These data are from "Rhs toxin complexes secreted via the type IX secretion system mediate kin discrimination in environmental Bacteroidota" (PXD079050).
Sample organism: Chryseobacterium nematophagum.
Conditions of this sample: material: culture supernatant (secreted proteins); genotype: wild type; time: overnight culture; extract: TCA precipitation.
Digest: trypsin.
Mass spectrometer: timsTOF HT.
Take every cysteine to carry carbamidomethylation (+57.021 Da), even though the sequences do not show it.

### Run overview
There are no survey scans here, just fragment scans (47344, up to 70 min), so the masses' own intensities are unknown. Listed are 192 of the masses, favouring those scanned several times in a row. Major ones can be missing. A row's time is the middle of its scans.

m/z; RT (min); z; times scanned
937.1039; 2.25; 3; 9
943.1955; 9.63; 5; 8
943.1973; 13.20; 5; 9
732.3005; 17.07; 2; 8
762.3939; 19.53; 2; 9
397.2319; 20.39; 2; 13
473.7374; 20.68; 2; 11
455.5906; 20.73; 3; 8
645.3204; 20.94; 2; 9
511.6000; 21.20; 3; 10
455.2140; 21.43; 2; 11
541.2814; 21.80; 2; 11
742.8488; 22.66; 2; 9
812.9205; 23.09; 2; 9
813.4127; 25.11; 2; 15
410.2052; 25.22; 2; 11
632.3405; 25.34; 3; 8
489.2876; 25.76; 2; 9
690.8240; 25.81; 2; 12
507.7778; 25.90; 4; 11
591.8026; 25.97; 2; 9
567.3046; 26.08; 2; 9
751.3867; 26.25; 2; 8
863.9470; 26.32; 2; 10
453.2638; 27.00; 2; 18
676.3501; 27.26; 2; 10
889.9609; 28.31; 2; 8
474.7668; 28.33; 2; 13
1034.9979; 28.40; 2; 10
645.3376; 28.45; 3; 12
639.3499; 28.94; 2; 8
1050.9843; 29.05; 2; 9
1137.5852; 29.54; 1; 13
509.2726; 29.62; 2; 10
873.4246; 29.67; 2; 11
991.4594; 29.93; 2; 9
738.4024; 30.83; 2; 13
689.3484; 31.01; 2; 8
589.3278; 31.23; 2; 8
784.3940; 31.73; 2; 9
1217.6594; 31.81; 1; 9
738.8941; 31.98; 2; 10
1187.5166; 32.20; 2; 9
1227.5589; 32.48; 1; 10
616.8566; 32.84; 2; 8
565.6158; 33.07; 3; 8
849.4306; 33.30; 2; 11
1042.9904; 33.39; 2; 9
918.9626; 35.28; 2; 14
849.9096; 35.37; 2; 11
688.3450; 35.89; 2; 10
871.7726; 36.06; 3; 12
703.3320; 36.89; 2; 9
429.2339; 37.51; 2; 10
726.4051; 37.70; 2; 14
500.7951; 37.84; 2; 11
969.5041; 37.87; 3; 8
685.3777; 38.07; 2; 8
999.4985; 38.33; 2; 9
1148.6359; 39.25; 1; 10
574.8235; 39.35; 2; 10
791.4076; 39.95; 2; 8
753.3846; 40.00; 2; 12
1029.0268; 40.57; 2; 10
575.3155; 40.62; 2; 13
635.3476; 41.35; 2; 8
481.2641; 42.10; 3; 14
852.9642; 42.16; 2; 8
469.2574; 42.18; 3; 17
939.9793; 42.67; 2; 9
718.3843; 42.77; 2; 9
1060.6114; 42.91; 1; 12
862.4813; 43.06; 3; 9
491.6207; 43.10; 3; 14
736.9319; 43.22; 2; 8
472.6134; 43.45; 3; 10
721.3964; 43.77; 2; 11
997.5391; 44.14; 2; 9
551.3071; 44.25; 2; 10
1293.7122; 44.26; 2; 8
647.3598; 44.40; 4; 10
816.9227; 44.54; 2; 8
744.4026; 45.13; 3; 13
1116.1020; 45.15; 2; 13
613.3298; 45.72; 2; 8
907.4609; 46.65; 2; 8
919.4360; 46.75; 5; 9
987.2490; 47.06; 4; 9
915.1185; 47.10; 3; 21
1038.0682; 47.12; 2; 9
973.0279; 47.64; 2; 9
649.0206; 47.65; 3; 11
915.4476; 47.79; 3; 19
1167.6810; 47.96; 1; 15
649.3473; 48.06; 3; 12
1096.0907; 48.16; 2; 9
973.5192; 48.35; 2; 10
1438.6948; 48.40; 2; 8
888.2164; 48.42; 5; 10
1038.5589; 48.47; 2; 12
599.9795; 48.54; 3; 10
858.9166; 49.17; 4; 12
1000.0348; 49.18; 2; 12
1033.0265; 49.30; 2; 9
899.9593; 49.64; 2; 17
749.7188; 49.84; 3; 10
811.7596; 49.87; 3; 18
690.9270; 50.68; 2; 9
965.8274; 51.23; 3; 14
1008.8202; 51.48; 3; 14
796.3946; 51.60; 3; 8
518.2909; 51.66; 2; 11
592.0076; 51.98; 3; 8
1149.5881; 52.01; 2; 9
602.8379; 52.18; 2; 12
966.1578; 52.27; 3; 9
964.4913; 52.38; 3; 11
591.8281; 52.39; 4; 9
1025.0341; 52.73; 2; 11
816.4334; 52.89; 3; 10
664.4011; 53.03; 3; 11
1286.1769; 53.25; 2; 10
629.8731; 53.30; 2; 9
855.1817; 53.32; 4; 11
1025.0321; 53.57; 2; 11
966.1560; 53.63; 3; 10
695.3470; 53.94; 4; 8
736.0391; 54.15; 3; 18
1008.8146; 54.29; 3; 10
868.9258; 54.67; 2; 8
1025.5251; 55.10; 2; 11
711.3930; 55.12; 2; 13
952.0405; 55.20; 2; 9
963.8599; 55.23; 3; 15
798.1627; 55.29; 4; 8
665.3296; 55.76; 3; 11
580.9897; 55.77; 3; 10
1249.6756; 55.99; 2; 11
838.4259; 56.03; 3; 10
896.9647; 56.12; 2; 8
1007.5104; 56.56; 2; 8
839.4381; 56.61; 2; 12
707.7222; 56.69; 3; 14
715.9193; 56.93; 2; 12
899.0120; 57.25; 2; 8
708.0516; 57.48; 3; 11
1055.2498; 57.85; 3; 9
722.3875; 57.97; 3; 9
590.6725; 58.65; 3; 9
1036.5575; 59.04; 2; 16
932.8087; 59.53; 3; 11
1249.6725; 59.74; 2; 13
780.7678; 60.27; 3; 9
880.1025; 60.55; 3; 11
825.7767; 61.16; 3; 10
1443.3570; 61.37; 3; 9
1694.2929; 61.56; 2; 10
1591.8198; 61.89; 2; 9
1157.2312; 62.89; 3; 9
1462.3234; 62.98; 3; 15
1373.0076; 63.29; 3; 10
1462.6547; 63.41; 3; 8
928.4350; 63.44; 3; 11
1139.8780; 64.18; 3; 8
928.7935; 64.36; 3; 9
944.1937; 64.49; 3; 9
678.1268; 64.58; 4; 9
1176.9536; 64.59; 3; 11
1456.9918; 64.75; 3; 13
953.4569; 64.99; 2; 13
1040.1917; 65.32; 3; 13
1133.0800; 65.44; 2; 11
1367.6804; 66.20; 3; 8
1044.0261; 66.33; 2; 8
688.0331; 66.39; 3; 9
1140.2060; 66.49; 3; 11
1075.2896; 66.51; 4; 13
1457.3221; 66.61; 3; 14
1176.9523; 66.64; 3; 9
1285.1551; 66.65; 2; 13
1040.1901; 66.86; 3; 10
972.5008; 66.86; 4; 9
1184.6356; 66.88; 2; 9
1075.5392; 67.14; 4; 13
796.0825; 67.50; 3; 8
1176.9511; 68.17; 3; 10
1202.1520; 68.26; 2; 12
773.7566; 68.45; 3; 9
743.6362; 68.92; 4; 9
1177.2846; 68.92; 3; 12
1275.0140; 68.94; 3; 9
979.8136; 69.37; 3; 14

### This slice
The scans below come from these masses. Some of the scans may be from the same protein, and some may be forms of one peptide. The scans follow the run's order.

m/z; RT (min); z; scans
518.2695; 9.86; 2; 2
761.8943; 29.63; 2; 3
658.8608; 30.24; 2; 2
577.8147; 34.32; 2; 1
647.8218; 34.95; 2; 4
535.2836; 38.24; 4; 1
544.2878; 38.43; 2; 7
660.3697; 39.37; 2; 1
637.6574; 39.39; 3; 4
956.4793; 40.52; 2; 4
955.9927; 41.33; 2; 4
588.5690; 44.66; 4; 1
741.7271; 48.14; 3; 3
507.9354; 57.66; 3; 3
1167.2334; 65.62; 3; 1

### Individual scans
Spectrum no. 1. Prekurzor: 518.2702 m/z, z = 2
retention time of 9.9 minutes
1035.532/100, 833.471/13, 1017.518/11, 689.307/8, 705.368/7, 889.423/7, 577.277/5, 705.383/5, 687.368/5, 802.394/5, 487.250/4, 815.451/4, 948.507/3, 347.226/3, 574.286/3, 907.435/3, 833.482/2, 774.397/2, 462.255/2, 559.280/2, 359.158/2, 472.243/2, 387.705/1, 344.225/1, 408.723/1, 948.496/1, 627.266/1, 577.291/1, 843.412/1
Proposed sequence: SDKKDDLSK
Match confidence: 99%
Lower-ranked matches: none found
Protein: T9SS C-terminal target domain-containing protein (D1632_11050, A0A3M7LD22)
Fragment assignments: [(347.23, "y3"), (359.16, "int KDD"), (408.72, "y7-NH3 2+"), (462.26, "y4"), (487.25, "int DKKD"), (574.29, "b5"), (577.28, "y5"), (687.37, "y6-H2O"), (689.31, "b6"), (705.38, "y6"), (774.40, "a7"), (802.39, "b7"), (815.45, "y7-H2O"), (833.47, "y7"), (889.42, "b8"), (948.50, "y8"), (1035.53, "precursor")]

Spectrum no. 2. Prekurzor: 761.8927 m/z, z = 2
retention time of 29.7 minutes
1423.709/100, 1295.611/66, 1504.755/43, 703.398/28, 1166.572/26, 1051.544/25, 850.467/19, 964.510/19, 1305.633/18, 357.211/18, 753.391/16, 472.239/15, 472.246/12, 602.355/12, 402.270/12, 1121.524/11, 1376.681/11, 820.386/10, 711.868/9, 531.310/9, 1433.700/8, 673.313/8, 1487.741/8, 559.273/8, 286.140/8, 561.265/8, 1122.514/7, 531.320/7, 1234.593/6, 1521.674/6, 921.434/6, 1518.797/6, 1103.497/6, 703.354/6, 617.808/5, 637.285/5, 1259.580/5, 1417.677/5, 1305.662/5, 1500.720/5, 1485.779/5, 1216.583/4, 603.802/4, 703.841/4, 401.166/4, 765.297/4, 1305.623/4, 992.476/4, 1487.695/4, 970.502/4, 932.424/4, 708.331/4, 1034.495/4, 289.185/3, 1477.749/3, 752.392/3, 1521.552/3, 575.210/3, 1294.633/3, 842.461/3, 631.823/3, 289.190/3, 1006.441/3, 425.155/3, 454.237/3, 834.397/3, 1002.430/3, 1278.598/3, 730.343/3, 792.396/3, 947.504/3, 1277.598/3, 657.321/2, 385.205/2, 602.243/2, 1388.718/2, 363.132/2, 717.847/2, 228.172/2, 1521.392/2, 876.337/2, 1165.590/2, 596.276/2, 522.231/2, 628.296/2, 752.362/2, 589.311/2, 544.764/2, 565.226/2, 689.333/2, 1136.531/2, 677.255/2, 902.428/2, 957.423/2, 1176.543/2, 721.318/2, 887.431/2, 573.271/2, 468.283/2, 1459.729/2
Proposed sequence: VKEN(deam)SNFTAELAAK
Match confidence: 99%
Lower-ranked matches: none found
Protein: T9SS C-terminal target domain-containing protein (D1632_11050, A0A3M7LD22)
Fragment assignments: [(228.17, "b2"), (289.19, "y3"), (357.21, "b3"), (385.21, "int AELA"), (402.27, "y4"), (454.24, "b4-H2O"), (472.24, "b4"), (531.31, "y5"), (559.27, "b5"), (561.27, "b10 2+"), (602.36, "y6"), (617.81, "b11 2+"), (673.31, "b6"), (703.35, "y13-H2O 2+"), (703.40, "y7"), (703.84, "y13-NH3 2+"), (753.39, "precursor-NH3 2+"), (820.39, "b7"), (850.47, "y8"), (921.43, "b8"), (964.51, "y9"), (992.48, "b9"), (1051.54, "y10"), (1103.50, "b10-H2O"), (1121.52, "b10"), (1166.57, "y11"), (1216.58, "b11-H2O"), (1234.59, "b11"), (1277.60, "y12-H2O"), (1278.60, "y12-NH3"), (1295.61, "y12"), (1305.63, "b12"), (1376.68, "b13"), (1423.71, "y13")]

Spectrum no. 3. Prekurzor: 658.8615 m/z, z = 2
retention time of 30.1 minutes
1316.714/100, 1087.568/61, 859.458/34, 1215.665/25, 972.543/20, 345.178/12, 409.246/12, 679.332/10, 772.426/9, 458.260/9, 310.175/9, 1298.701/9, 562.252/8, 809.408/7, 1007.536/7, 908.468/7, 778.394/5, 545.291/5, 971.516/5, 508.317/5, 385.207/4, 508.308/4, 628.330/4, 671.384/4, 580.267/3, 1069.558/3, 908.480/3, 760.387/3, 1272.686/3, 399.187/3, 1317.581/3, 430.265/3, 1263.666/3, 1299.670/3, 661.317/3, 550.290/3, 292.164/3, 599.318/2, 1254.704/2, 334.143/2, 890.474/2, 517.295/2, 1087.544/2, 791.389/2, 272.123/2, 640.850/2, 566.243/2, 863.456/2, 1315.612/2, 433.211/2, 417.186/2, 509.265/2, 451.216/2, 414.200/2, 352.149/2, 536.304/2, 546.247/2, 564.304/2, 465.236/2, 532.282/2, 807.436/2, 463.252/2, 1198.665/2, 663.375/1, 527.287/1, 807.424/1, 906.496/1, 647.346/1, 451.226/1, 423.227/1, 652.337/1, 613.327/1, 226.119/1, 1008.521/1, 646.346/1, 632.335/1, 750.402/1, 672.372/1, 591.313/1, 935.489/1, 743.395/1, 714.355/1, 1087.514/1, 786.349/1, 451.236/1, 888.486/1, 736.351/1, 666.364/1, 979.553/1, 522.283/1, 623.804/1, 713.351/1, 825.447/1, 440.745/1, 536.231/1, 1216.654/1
Proposed sequence: TKDLSTYVVYK
Match confidence: 99%
Lower-ranked matches: none found
Protein: T9SS C-terminal target domain-containing protein (D1632_11050, A0A3M7LD22)
Fragment assignments: [(292.16, "y2-H2O"), (310.18, "y2"), (334.14, "int STY-H2O"), (345.18, "b3"), (352.15, "int STY"), (409.25, "y3"), (430.27, "a4"), (458.26, "b4"), (465.24, "int LSTY"), (508.32, "y4"), (527.29, "b5-H2O"), (545.29, "b5"), (628.33, "b6-H2O"), (646.35, "b6"), (671.38, "y5"), (772.43, "y6"), (791.39, "b7-H2O"), (809.41, "b7"), (859.46, "y7"), (890.47, "b8-H2O"), (908.47, "b8"), (972.54, "y8"), (979.55, "a9"), (1007.54, "b9"), (1069.56, "y9-H2O"), (1087.57, "y9"), (1215.67, "y10"), (1316.71, "precursor")]

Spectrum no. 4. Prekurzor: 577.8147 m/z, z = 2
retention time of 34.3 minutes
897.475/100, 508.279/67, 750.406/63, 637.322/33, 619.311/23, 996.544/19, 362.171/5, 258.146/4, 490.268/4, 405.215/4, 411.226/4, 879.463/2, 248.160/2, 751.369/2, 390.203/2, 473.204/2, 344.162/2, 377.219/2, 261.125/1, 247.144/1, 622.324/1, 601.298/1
Proposed sequence: SAVFIEPYTK
Match confidence: 99%
Lower-ranked matches: none found
Protein: T9SS C-terminal target domain-containing protein (D1632_11050, A0A3M7LD22)
Fragment assignments: [(247.14, "int VF"), (248.16, "y2"), (258.15, "b3"), (261.13, "int PY"), (344.16, "int PYT-H2O"), (362.17, "int PYT"), (377.22, "a4"), (390.20, "int FIE"), (405.22, "b4"), (411.23, "y3"), (490.27, "y4-H2O"), (508.28, "y4"), (619.31, "y5-H2O"), (637.32, "y5"), (750.41, "y6"), (879.46, "y7-H2O"), (897.48, "y7"), (996.54, "y8")]

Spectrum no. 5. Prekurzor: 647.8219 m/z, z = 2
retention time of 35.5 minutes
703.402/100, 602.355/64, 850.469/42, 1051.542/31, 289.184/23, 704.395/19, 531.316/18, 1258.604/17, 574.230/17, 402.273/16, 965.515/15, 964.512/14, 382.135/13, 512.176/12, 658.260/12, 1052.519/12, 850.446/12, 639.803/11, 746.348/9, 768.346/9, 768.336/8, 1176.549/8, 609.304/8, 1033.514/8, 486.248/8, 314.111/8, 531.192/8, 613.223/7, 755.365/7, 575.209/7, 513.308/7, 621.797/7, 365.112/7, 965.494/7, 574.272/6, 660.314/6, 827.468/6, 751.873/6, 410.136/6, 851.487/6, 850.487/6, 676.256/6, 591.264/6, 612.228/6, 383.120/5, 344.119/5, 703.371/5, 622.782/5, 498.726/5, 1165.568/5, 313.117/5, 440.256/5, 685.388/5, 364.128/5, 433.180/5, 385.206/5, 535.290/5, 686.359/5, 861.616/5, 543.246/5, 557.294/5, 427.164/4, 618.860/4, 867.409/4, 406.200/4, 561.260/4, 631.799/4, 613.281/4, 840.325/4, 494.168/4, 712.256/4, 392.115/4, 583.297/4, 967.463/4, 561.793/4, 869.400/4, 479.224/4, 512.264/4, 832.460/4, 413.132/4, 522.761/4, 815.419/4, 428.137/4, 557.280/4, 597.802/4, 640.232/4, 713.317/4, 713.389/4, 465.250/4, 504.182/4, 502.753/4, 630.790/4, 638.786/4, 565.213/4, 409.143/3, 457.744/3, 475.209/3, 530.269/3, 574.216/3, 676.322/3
Compared with scan 2, the neutral mass is about 228.14 Da lighter. Shared peaks include scan 2's y3, y4, y5, y6, y7, y8, y9 and y10.
Proposed sequence: ENSNFTAELAAK
Match confidence: 99%
Lower-ranked matches: none found
Protein: T9SS C-terminal target domain-containing protein (D1632_11050, A0A3M7LD22)
Fragment assignments: [(289.18, "y3"), (313.12, "b3-H2O"), (385.21, "int AELA"), (402.27, "y4"), (427.16, "b4-H2O"), (428.14, "b4-NH3"), (513.31, "y5-H2O"), (531.32, "y5"), (574.23, "b5-H2O"), (575.21, "b5-NH3"), (583.30, "y11 2+"), (602.36, "y6"), (676.26, "b6-NH3"), (685.39, "y7-H2O"), (703.40, "y7"), (832.46, "y8-H2O"), (850.47, "y8"), (964.51, "y9"), (965.52, "y9 13C"), (1051.54, "y10")]

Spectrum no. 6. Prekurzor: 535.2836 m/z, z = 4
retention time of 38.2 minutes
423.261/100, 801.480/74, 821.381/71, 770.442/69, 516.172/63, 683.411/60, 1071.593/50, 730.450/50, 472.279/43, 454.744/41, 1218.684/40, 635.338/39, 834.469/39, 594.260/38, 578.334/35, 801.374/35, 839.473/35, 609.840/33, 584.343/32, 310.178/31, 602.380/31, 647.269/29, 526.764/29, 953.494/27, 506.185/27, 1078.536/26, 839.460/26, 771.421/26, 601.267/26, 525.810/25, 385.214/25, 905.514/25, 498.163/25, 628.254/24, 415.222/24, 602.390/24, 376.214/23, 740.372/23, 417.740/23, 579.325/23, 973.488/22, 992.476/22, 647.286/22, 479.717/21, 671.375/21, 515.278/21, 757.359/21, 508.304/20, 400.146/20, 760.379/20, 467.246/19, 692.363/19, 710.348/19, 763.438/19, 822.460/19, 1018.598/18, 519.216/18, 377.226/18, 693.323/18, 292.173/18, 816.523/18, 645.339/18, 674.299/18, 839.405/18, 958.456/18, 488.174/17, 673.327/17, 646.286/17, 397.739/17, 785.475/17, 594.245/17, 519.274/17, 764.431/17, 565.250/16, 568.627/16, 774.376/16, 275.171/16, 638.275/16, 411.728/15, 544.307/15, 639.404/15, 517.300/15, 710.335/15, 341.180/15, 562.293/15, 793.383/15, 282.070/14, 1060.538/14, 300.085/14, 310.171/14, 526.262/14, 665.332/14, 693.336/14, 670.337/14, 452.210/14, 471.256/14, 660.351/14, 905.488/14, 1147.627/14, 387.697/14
Proposed sequence: VKENSNFTAELAAKYPDIK
Match confidence: 99%
Lower-ranked matches: none found
Protein: T9SS C-terminal target domain-containing protein (D1632_11050, A0A3M7LD22)
Fragment assignments: [(417.74, "y7 2+"), (452.21, "b8-NH3 2+"), (471.26, "b4"), (472.28, "y4"), (609.84, "y11 2+"), (635.34, "y5"), (660.35, "y12 2+"), (763.44, "y6"), (801.37, "b7-H2O"), (834.47, "y7"), (905.51, "y8"), (973.49, "b9-H2O"), (1018.60, "y9"), (1147.63, "y10"), (1218.68, "y11")]

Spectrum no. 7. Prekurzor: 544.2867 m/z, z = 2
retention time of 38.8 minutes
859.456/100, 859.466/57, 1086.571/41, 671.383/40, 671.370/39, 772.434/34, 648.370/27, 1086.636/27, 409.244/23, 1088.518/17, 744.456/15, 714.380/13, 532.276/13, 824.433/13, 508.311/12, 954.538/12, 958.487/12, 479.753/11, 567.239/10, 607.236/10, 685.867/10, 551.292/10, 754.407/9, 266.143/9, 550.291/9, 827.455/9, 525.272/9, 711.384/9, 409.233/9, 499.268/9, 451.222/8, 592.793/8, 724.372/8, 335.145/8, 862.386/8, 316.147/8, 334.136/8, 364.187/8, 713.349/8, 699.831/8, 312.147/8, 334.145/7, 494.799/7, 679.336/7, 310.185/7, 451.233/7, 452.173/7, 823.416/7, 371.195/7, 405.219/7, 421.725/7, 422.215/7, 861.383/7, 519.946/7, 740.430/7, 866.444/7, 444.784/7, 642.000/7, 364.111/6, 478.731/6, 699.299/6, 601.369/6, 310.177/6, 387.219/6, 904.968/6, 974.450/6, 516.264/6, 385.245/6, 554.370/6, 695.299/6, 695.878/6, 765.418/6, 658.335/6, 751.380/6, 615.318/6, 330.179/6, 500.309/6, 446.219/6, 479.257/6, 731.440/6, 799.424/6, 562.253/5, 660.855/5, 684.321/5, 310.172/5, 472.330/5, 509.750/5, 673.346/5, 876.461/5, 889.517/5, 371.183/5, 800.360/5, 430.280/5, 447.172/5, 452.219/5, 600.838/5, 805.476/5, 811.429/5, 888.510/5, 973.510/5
Relative to scan 3, this peptide measures about 229.15 Da lighter. Shared peaks include scan 3's y2, y3, y4, y5, y6 and y7. Shifted by that mass: scan 3's b5 to 316.15 (b3 here).
Proposed sequence: DLSTYVVYK
Match confidence: 99%
Lower-ranked matches: none found
Protein: T9SS C-terminal target domain-containing protein (D1632_11050, A0A3M7LD22)
Fragment assignments: [(310.18, "y2"), (316.15, "b3"), (364.19, "int TYV"), (409.24, "y3"), (421.73, "y7-NH3 2+"), (451.22, "int STYV"), (508.31, "y4"), (525.27, "int YVVY"), (562.25, "b5-H2O"), (671.38, "y5"), (679.34, "b6"), (754.41, "y6-H2O"), (772.43, "y6"), (859.46, "y7"), (954.54, "y8-H2O")]

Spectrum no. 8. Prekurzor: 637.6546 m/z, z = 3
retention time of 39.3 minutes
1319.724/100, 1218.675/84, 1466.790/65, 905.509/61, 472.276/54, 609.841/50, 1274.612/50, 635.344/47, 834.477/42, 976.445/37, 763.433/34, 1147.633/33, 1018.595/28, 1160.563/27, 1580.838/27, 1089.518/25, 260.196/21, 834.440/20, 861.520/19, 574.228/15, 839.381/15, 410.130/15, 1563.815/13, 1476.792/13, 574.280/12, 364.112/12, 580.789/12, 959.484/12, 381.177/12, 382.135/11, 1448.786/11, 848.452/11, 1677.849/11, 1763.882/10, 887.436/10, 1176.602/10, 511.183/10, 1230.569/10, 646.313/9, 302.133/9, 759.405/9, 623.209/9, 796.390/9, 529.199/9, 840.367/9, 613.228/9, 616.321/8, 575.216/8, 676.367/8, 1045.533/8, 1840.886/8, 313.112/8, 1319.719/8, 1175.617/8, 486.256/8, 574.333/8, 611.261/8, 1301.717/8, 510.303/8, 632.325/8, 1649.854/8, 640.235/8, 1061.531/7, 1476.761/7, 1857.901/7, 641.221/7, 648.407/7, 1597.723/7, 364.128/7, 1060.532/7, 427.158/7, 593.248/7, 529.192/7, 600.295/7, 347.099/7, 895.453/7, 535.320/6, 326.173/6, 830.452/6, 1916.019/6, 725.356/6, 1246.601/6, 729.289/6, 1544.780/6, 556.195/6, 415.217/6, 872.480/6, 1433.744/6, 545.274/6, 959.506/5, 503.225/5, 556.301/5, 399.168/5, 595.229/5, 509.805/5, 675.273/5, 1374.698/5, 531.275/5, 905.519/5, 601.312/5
Relative to scan 6, this peptide measures about 227.16 Da lighter. Recurring here: that scan's y5, y6, y7, y8, y9, y10, y11 and y11 2+.
Proposed sequence: ENSNFTAELAAKYPDIK
Match confidence: 99%
Lower-ranked matches: none found
Protein: T9SS C-terminal target domain-containing protein (D1632_11050, A0A3M7LD22)
Fragment assignments: [(260.20, "y2"), (302.13, "int TAE"), (313.11, "b3-H2O"), (326.17, "int PDI"), (415.22, "int TAEL"), (427.16, "b4-H2O"), (472.28, "y4"), (509.81, "y9 2+"), (574.23, "b5-H2O"), (575.22, "b5-NH3"), (609.84, "y11 2+"), (635.34, "y5"), (675.27, "b6-H2O"), (763.43, "y6"), (834.44, "y15 2+"), (834.48, "y7"), (905.51, "y8"), (1018.60, "y9"), (1147.63, "y10"), (1218.68, "y11"), (1301.72, "y12-H2O"), (1319.72, "y12"), (1448.79, "y13-H2O"), (1466.79, "y13"), (1563.82, "y14-NH3"), (1580.84, "y14"), (1649.85, "y15-H2O"), (1763.88, "y16-H2O")]

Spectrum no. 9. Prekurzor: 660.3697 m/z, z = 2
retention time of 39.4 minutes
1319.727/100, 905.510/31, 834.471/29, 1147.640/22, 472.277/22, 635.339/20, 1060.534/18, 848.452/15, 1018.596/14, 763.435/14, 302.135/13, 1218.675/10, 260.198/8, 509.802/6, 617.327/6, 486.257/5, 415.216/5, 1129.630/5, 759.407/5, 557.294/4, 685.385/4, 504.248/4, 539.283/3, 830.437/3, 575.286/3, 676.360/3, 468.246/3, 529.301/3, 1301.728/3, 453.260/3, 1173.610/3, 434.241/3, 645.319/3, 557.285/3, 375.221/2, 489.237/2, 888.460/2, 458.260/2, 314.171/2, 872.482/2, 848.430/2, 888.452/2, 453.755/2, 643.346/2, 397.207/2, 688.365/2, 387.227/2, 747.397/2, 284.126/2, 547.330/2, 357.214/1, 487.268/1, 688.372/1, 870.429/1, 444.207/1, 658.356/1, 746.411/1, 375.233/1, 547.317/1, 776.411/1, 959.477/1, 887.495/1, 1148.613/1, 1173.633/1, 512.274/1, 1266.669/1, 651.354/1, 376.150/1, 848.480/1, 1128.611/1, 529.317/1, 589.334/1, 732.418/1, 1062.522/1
Against scan 8, this peptide measures about 591.22 Da lighter. Shared peaks include that scan's y5, y6, y7, y8, y9, y9 2+, y10 and y11.
Proposed sequence: TAELAAKYPDIK
Match confidence: 99%
Lower-ranked matches: none found
Protein: T9SS C-terminal target domain-containing protein (D1632_11050, A0A3M7LD22)
Fragment assignments: [(260.20, "y2"), (284.13, "b3-H2O"), (302.14, "b3"), (314.17, "int AEL"), (357.21, "y3-H2O"), (375.22, "y3"), (376.15, "int YPD"), (387.23, "a4"), (397.21, "b4-H2O"), (415.22, "b4"), (434.24, "int AAKY"), (453.26, "y8 2+"), (458.26, "a5"), (468.25, "b5-H2O"), (472.28, "y4"), (486.26, "b5"), (489.24, "int YPDI"), (504.25, "int KYPD"), (509.80, "y9 2+"), (529.30, "a6"), (539.28, "b6-H2O"), (557.29, "b6"), (617.33, "y5-H2O"), (635.34, "y5"), (651.35, "precursor-H2O 2+"), (685.39, "b7"), (746.41, "y6-NH3"), (763.44, "y6"), (830.44, "b8-H2O"), (834.47, "y7"), (848.45, "b8"), (887.50, "y8-H2O"), (905.51, "y8"), (1018.60, "y9"), (1060.53, "b10"), (1129.63, "y10-H2O"), (1147.64, "y10"), (1173.61, "b11"), (1218.68, "y11"), (1319.73, "precursor")]

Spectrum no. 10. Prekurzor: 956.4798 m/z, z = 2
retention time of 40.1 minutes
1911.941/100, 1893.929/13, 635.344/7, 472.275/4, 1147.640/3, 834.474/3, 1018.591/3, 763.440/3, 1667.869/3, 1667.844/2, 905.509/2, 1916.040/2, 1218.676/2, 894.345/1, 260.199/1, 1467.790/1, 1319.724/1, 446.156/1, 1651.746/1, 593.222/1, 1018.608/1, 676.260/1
Against scan 8, the neutral mass is about 1.00 Da heavier. The peaks in common include scan 8's y5, y6, y7, y8, y9, y10, y11 and y12.
Proposed sequence: EN(deam)SNFTAELAAKYPDIK
Match confidence: 85%
Lower-ranked matches: ENSN(deam)FTAELAAKYPDIK [10%]
The fragments leave the site open.
Protein: T9SS C-terminal target domain-containing protein (D1632_11050, A0A3M7LD22)
Fragment assignments, taking the likeliest candidate: [(260.20, "y2"), (446.16, "b4"), (472.28, "y4"), (593.22, "b5"), (635.34, "y5"), (676.26, "b6-H2O"), (763.44, "y6"), (834.47, "y7"), (894.35, "b8"), (905.51, "y8"), (1018.59, "y9"), (1147.64, "y10"), (1218.68, "y11"), (1319.72, "y12"), (1667.87, "y15"), (1911.94, "precursor")]

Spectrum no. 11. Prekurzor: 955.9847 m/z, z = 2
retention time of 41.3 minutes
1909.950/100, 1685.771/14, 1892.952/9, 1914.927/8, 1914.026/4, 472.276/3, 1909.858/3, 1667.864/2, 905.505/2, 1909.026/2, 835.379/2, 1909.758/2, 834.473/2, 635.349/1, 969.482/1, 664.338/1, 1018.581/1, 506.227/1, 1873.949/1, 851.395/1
Same neutral mass as scan 8, at another charge, but 2 min later. Shared peaks include scan 8's y4, y5, y7, y8 and y9.
Proposed sequence: ENSNFTAELAAKYPDIK
Match confidence: 90%
Lower-ranked matches: none found
Protein: T9SS C-terminal target domain-containing protein (D1632_11050, A0A3M7LD22)
Fragment assignments: [(472.28, "y4"), (635.35, "y5"), (834.47, "y7"), (905.51, "y8"), (1018.58, "y9"), (1667.86, "y15")]

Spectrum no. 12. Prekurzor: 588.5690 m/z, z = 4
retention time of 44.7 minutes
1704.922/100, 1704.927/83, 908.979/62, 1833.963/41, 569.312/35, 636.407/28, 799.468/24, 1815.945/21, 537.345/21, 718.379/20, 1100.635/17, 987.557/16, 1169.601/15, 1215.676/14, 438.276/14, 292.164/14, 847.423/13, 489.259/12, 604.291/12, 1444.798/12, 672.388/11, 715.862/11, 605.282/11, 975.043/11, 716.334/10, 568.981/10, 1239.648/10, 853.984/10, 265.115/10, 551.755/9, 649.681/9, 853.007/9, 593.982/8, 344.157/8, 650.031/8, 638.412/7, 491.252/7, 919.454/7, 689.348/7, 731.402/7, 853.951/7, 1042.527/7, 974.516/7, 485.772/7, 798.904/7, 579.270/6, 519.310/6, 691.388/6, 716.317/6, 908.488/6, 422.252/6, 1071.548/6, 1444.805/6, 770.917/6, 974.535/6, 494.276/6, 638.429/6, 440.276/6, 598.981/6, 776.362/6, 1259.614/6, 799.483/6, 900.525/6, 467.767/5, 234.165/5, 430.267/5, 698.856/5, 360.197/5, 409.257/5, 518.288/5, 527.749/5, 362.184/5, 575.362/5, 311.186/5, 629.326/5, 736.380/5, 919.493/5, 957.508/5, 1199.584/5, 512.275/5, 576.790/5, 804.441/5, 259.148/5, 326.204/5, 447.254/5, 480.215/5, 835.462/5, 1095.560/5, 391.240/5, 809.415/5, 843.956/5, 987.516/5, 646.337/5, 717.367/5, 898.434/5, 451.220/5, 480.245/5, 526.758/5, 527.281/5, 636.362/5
Against scan 4, this peptide measures about 1196.63 Da heavier. Shifted by that mass: scan 4's y2 to 1444.81 (y12 here), y4 to 1704.92 (y14 here), y5 to 1833.96 (y15 here).
Proposed sequence: SAVFIEPYTKDLSTYVVYKK
Match confidence: 99%
Lower-ranked matches: none found
Protein: T9SS C-terminal target domain-containing protein (D1632_11050, A0A3M7LD22)
Fragment assignments: [(292.16, "int YK"), (438.28, "y3"), (451.22, "int STYV"), (485.77, "y8-NH3 2+"), (494.28, "y8 2+"), (518.29, "b5"), (537.35, "y4"), (568.98, "y14 3+"), (629.33, "b6-H2O"), (636.41, "y5"), (649.68, "y16 3+"), (672.39, "y11 2+"), (717.37, "b13-H2O 2+"), (718.38, "int PYTKDL"), (799.47, "y6"), (804.44, "y13 2+"), (843.96, "y14-H2O 2+"), (900.53, "y7"), (908.49, "y15-H2O 2+"), (908.98, "y15-NH3 2+"), (957.51, "b17 2+"), (987.56, "y8"), (1100.64, "y9"), (1215.68, "y10"), (1444.81, "y12"), (1704.92, "y14"), (1815.95, "y15-H2O"), (1833.96, "y15")]

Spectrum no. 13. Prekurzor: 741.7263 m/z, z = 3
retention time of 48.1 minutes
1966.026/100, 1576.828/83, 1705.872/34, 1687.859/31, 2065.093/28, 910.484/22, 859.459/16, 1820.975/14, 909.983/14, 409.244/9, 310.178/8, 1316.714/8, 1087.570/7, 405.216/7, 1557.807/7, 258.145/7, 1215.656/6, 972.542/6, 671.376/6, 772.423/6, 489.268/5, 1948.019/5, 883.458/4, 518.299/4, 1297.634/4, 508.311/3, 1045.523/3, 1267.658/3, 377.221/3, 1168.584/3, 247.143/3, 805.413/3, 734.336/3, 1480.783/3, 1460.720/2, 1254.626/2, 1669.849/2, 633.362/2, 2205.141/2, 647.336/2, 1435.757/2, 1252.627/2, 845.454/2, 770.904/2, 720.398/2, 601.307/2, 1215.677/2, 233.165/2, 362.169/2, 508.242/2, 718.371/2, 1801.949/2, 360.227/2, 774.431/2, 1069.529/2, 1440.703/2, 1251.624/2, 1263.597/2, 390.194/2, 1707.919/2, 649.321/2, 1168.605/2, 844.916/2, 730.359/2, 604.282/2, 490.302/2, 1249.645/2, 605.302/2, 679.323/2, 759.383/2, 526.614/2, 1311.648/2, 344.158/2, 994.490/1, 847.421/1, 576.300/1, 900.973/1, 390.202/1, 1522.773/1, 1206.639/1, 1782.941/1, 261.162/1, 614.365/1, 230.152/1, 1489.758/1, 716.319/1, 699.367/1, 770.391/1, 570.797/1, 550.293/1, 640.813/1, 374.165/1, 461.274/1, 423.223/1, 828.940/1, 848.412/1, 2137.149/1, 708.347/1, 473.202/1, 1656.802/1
Relative to scan 12, this peptide measures about 128.09 Da lighter. Recurring here: that scan's b5. Moved by the same mass: scan 12's y3 to 310.18 (y2 here), y4 to 409.24 (y3 here), y5 to 508.31 (y4 here), y6 to 671.38 (y5 here), y7 to 772.42 (y6 here).
Proposed sequence: SAVFIEPYTKDLSTYVVYK
Match confidence: 99%
Lower-ranked matches: none found
Protein: T9SS C-terminal target domain-containing protein (D1632_11050, A0A3M7LD22)
Fragment assignments: [(230.15, "a3"), (233.17, "int FI-CO"), (247.14, "int VF"), (258.15, "b3"), (261.16, "int FI"), (310.18, "y2"), (344.16, "int PYT-H2O"), (360.23, "int VFI"), (362.17, "int PYT"), (377.22, "a4"), (390.20, "int FIE"), (405.22, "b4"), (409.24, "y3"), (489.27, "int VFIE"), (490.30, "y4-H2O"), (508.24, "int YTKD"), (508.31, "y4"), (518.30, "b5"), (647.34, "b6"), (671.38, "y5"), (772.42, "y6"), (844.92, "y14-NH3 2+"), (859.46, "y7"), (900.97, "y15-H2O 2+"), (909.98, "y15 2+"), (910.48, "y15 2+ 13C"), (972.54, "y8"), (1087.57, "y9"), (1215.66, "y10"), (1251.62, "b11"), (1252.63, "b11 13C"), (1316.71, "y11"), (1576.83, "y13"), (1687.86, "y14-H2O"), (1705.87, "y14"), (1801.95, "y15-NH3"), (1948.02, "y16-H2O"), (1966.03, "y16"), (2065.09, "y17")]
Probable co-eluting peptide: AFSMYYSPIFEK, 2+, precursor 741.85. Ions: y3 423.22, y5 633.36, y6 720.40, y7 883.46

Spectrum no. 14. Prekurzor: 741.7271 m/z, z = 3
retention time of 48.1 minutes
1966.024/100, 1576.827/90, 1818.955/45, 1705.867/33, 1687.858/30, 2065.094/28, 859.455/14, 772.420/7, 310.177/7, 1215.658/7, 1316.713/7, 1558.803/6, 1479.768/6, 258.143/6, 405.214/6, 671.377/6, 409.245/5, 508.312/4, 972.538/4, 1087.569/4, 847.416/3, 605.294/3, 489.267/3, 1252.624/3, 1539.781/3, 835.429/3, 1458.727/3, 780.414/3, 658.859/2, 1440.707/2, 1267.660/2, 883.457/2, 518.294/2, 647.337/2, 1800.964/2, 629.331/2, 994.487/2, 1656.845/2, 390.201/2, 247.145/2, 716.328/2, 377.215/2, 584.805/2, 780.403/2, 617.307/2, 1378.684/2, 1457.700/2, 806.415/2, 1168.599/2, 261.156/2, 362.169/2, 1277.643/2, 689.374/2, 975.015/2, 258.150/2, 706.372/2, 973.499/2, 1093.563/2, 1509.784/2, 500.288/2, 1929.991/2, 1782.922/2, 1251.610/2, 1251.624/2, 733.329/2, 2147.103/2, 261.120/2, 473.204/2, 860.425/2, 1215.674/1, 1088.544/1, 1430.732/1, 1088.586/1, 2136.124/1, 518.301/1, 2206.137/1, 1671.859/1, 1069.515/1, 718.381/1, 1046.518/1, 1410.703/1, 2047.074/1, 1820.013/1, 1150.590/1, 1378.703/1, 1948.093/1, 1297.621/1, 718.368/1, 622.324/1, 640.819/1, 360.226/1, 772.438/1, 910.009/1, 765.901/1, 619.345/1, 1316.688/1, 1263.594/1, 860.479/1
The same precursor as scan 13 and at about the same time. The peaks in common include that scan's y8, y9, y10, y11, y13, y14, y16 and y17.
Proposed sequence: SAVFIEPYTKDLSTYVVYK
Match confidence: 99%
Lower-ranked matches: none found
Protein: T9SS C-terminal target domain-containing protein (D1632_11050, A0A3M7LD22)
Fragment assignments: [(247.15, "int VF"), (258.14, "b3"), (310.18, "y2"), (360.23, "int VFI"), (362.17, "int PYT"), (377.22, "a4"), (390.20, "int FIE"), (405.21, "b4"), (409.25, "y3"), (489.27, "int VFIE"), (500.29, "b5-H2O"), (508.31, "y4"), (518.29, "b5"), (605.29, "int PYTKD"), (617.31, "b11-H2O 2+"), (619.35, "a6"), (629.33, "b6-H2O"), (647.34, "b6"), (658.86, "y11 2+"), (671.38, "y5"), (718.38, "int PYTKDL"), (772.42, "y6"), (780.40, "y13-NH3 2+"), (859.46, "y7"), (972.54, "y8"), (975.02, "y16-NH3 2+"), (1087.57, "y9"), (1215.66, "y10"), (1251.62, "b11"), (1316.71, "y11"), (1479.77, "y12"), (1558.80, "y13-H2O"), (1576.83, "y13"), (1687.86, "y14-H2O"), (1705.87, "y14"), (1800.96, "y15-H2O"), (1818.96, "y15"), (1966.02, "y16"), (2047.07, "y17-H2O"), (2065.09, "y17"), (2136.12, "y18")]

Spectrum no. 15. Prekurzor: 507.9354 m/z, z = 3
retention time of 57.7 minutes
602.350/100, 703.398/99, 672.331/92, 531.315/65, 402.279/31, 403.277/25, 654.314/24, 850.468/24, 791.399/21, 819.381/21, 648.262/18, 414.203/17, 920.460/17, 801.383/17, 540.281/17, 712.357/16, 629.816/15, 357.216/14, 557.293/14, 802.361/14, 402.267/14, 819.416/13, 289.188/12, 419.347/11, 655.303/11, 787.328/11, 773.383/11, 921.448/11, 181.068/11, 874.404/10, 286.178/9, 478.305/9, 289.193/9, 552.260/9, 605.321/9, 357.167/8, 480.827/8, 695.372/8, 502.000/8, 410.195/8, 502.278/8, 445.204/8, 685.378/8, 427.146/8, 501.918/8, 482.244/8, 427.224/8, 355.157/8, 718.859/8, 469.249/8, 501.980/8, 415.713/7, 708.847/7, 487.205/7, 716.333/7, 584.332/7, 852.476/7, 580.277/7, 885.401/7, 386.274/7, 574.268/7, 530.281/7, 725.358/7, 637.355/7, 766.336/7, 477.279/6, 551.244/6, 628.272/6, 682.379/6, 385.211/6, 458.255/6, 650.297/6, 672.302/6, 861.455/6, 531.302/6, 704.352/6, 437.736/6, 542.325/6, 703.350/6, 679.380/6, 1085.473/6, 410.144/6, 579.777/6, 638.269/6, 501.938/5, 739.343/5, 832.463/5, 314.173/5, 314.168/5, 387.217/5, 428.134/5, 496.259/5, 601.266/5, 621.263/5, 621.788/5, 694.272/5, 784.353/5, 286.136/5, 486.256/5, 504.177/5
Compared with scan 2, the neutral mass is about 0.99 Da lighter. Shared peaks include scan 2's b3, y3, y4, y5, y6, y7 and y8. Shifted by that mass: scan 2's b6 to 672.33, b8 to 920.46.
Proposed sequence: VKENSNFTAELAAK
Match confidence: 99%
Lower-ranked matches: none found
Protein: T9SS C-terminal target domain-containing protein (D1632_11050, A0A3M7LD22)
Fragment assignments: [(289.19, "y3"), (314.17, "int AEL"), (357.22, "b3"), (385.21, "int AELA"), (402.27, "y4"), (501.94, "precursor-H2O 3+"), (531.32, "y5"), (540.28, "b5-H2O"), (552.26, "b10-NH3 2+"), (602.35, "y6"), (654.31, "b6-H2O"), (655.30, "b6-NH3"), (672.33, "b6"), (703.35, "y13-NH3 2+"), (703.40, "y7"), (801.38, "b7-H2O"), (832.46, "y8-H2O"), (850.47, "y8"), (920.46, "b8")]

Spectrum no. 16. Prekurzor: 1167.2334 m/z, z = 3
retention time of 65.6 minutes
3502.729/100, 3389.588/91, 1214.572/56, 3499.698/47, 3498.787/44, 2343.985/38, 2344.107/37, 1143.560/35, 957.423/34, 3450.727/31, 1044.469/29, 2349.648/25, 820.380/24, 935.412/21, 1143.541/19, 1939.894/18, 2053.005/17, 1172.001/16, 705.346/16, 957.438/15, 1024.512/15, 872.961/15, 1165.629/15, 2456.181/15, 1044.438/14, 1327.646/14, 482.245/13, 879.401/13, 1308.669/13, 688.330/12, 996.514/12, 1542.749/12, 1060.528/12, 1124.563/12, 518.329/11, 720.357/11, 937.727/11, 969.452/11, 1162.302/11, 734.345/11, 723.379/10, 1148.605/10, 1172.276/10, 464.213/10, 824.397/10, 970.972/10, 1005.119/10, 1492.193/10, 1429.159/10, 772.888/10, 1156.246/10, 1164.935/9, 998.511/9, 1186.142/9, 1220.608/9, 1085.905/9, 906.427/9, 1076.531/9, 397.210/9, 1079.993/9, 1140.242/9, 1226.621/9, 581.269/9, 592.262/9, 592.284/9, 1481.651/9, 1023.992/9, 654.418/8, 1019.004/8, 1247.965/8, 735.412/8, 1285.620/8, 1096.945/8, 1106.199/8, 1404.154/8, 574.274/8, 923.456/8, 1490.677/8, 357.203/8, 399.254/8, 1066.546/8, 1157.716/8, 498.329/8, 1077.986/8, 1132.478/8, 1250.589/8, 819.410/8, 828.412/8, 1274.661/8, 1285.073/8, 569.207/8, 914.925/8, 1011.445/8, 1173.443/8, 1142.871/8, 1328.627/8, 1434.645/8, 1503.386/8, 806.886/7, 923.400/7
Proposed sequence: SYVGQGLDDPNSTIYFSISQLGLSSM(ox)EIYGNK
Match confidence: 90%
Lower-ranked matches: none found
Protein: T9SS C-terminal target domain-containing protein (D1632_11050, A0A3M7LD22)
Fragment assignments: [(464.21, "y4-NH3"), (592.26, "b6"), (688.33, "b7-NH3"), (705.35, "b7"), (723.38, "y6"), (819.41, "y15-H2O 2+"), (820.38, "b8"), (828.41, "y15 2+"), (935.41, "b9"), (957.44, "y8"), (1044.47, "y9"), (1214.57, "y11"), (1327.65, "y12"), (1542.75, "y14"), (1939.89, "b18-H2O"), (2053.01, "y18"), (2456.18, "b23")]

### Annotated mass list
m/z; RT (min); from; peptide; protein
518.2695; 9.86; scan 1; SDKKDDLSK; T9SS C-terminal target domain-containing protein (A0A3M7LD22)
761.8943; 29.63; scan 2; VKEN(deam)SNFTAELAAK; T9SS C-terminal target domain-containing protein (A0A3M7LD22)
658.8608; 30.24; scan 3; TKDLSTYVVYK; T9SS C-terminal target domain-containing protein (A0A3M7LD22)
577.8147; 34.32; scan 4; SAVFIEPYTK; T9SS C-terminal target domain-containing protein (A0A3M7LD22)
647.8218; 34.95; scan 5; ENSNFTAELAAK; T9SS C-terminal target domain-containing protein (A0A3M7LD22)
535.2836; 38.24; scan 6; VKENSNFTAELAAKYPDIK; T9SS C-terminal target domain-containing protein (A0A3M7LD22)
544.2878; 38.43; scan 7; DLSTYVVYK; T9SS C-terminal target domain-containing protein (A0A3M7LD22)
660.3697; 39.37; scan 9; TAELAAKYPDIK; T9SS C-terminal target domain-containing protein (A0A3M7LD22)
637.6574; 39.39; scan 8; ENSNFTAELAAKYPDIK; T9SS C-terminal target domain-containing protein (A0A3M7LD22)
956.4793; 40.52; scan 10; EN(deam)SNFTAELAAKYPDIK (site uncertain); T9SS C-terminal target domain-containing protein (A0A3M7LD22)
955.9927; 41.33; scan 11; ENSNFTAELAAKYPDIK; T9SS C-terminal target domain-containing protein (A0A3M7LD22)
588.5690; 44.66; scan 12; SAVFIEPYTKDLSTYVVYKK; T9SS C-terminal target domain-containing protein (A0A3M7LD22)
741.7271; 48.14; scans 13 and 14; SAVFIEPYTKDLSTYVVYK; T9SS C-terminal target domain-containing protein (A0A3M7LD22)
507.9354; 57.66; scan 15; VKENSNFTAELAAK; T9SS C-terminal target domain-containing protein (A0A3M7LD22)
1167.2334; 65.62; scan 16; SYVGQGLDDPNSTIYFSISQLGLSSM(ox)EIYGNK; T9SS C-terminal target domain-containing protein (A0A3M7LD22)

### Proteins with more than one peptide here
- Scans 1, 2, 3, 4, 5, 6, 7, 8, 9, 10, 11, 12, 13, 14, 15 and 16: 12 peptides of T9SS C-terminal target domain-containing protein (D1632_11050, A0A3M7LD22). These scans cover residues 91-170 of its 975 residues.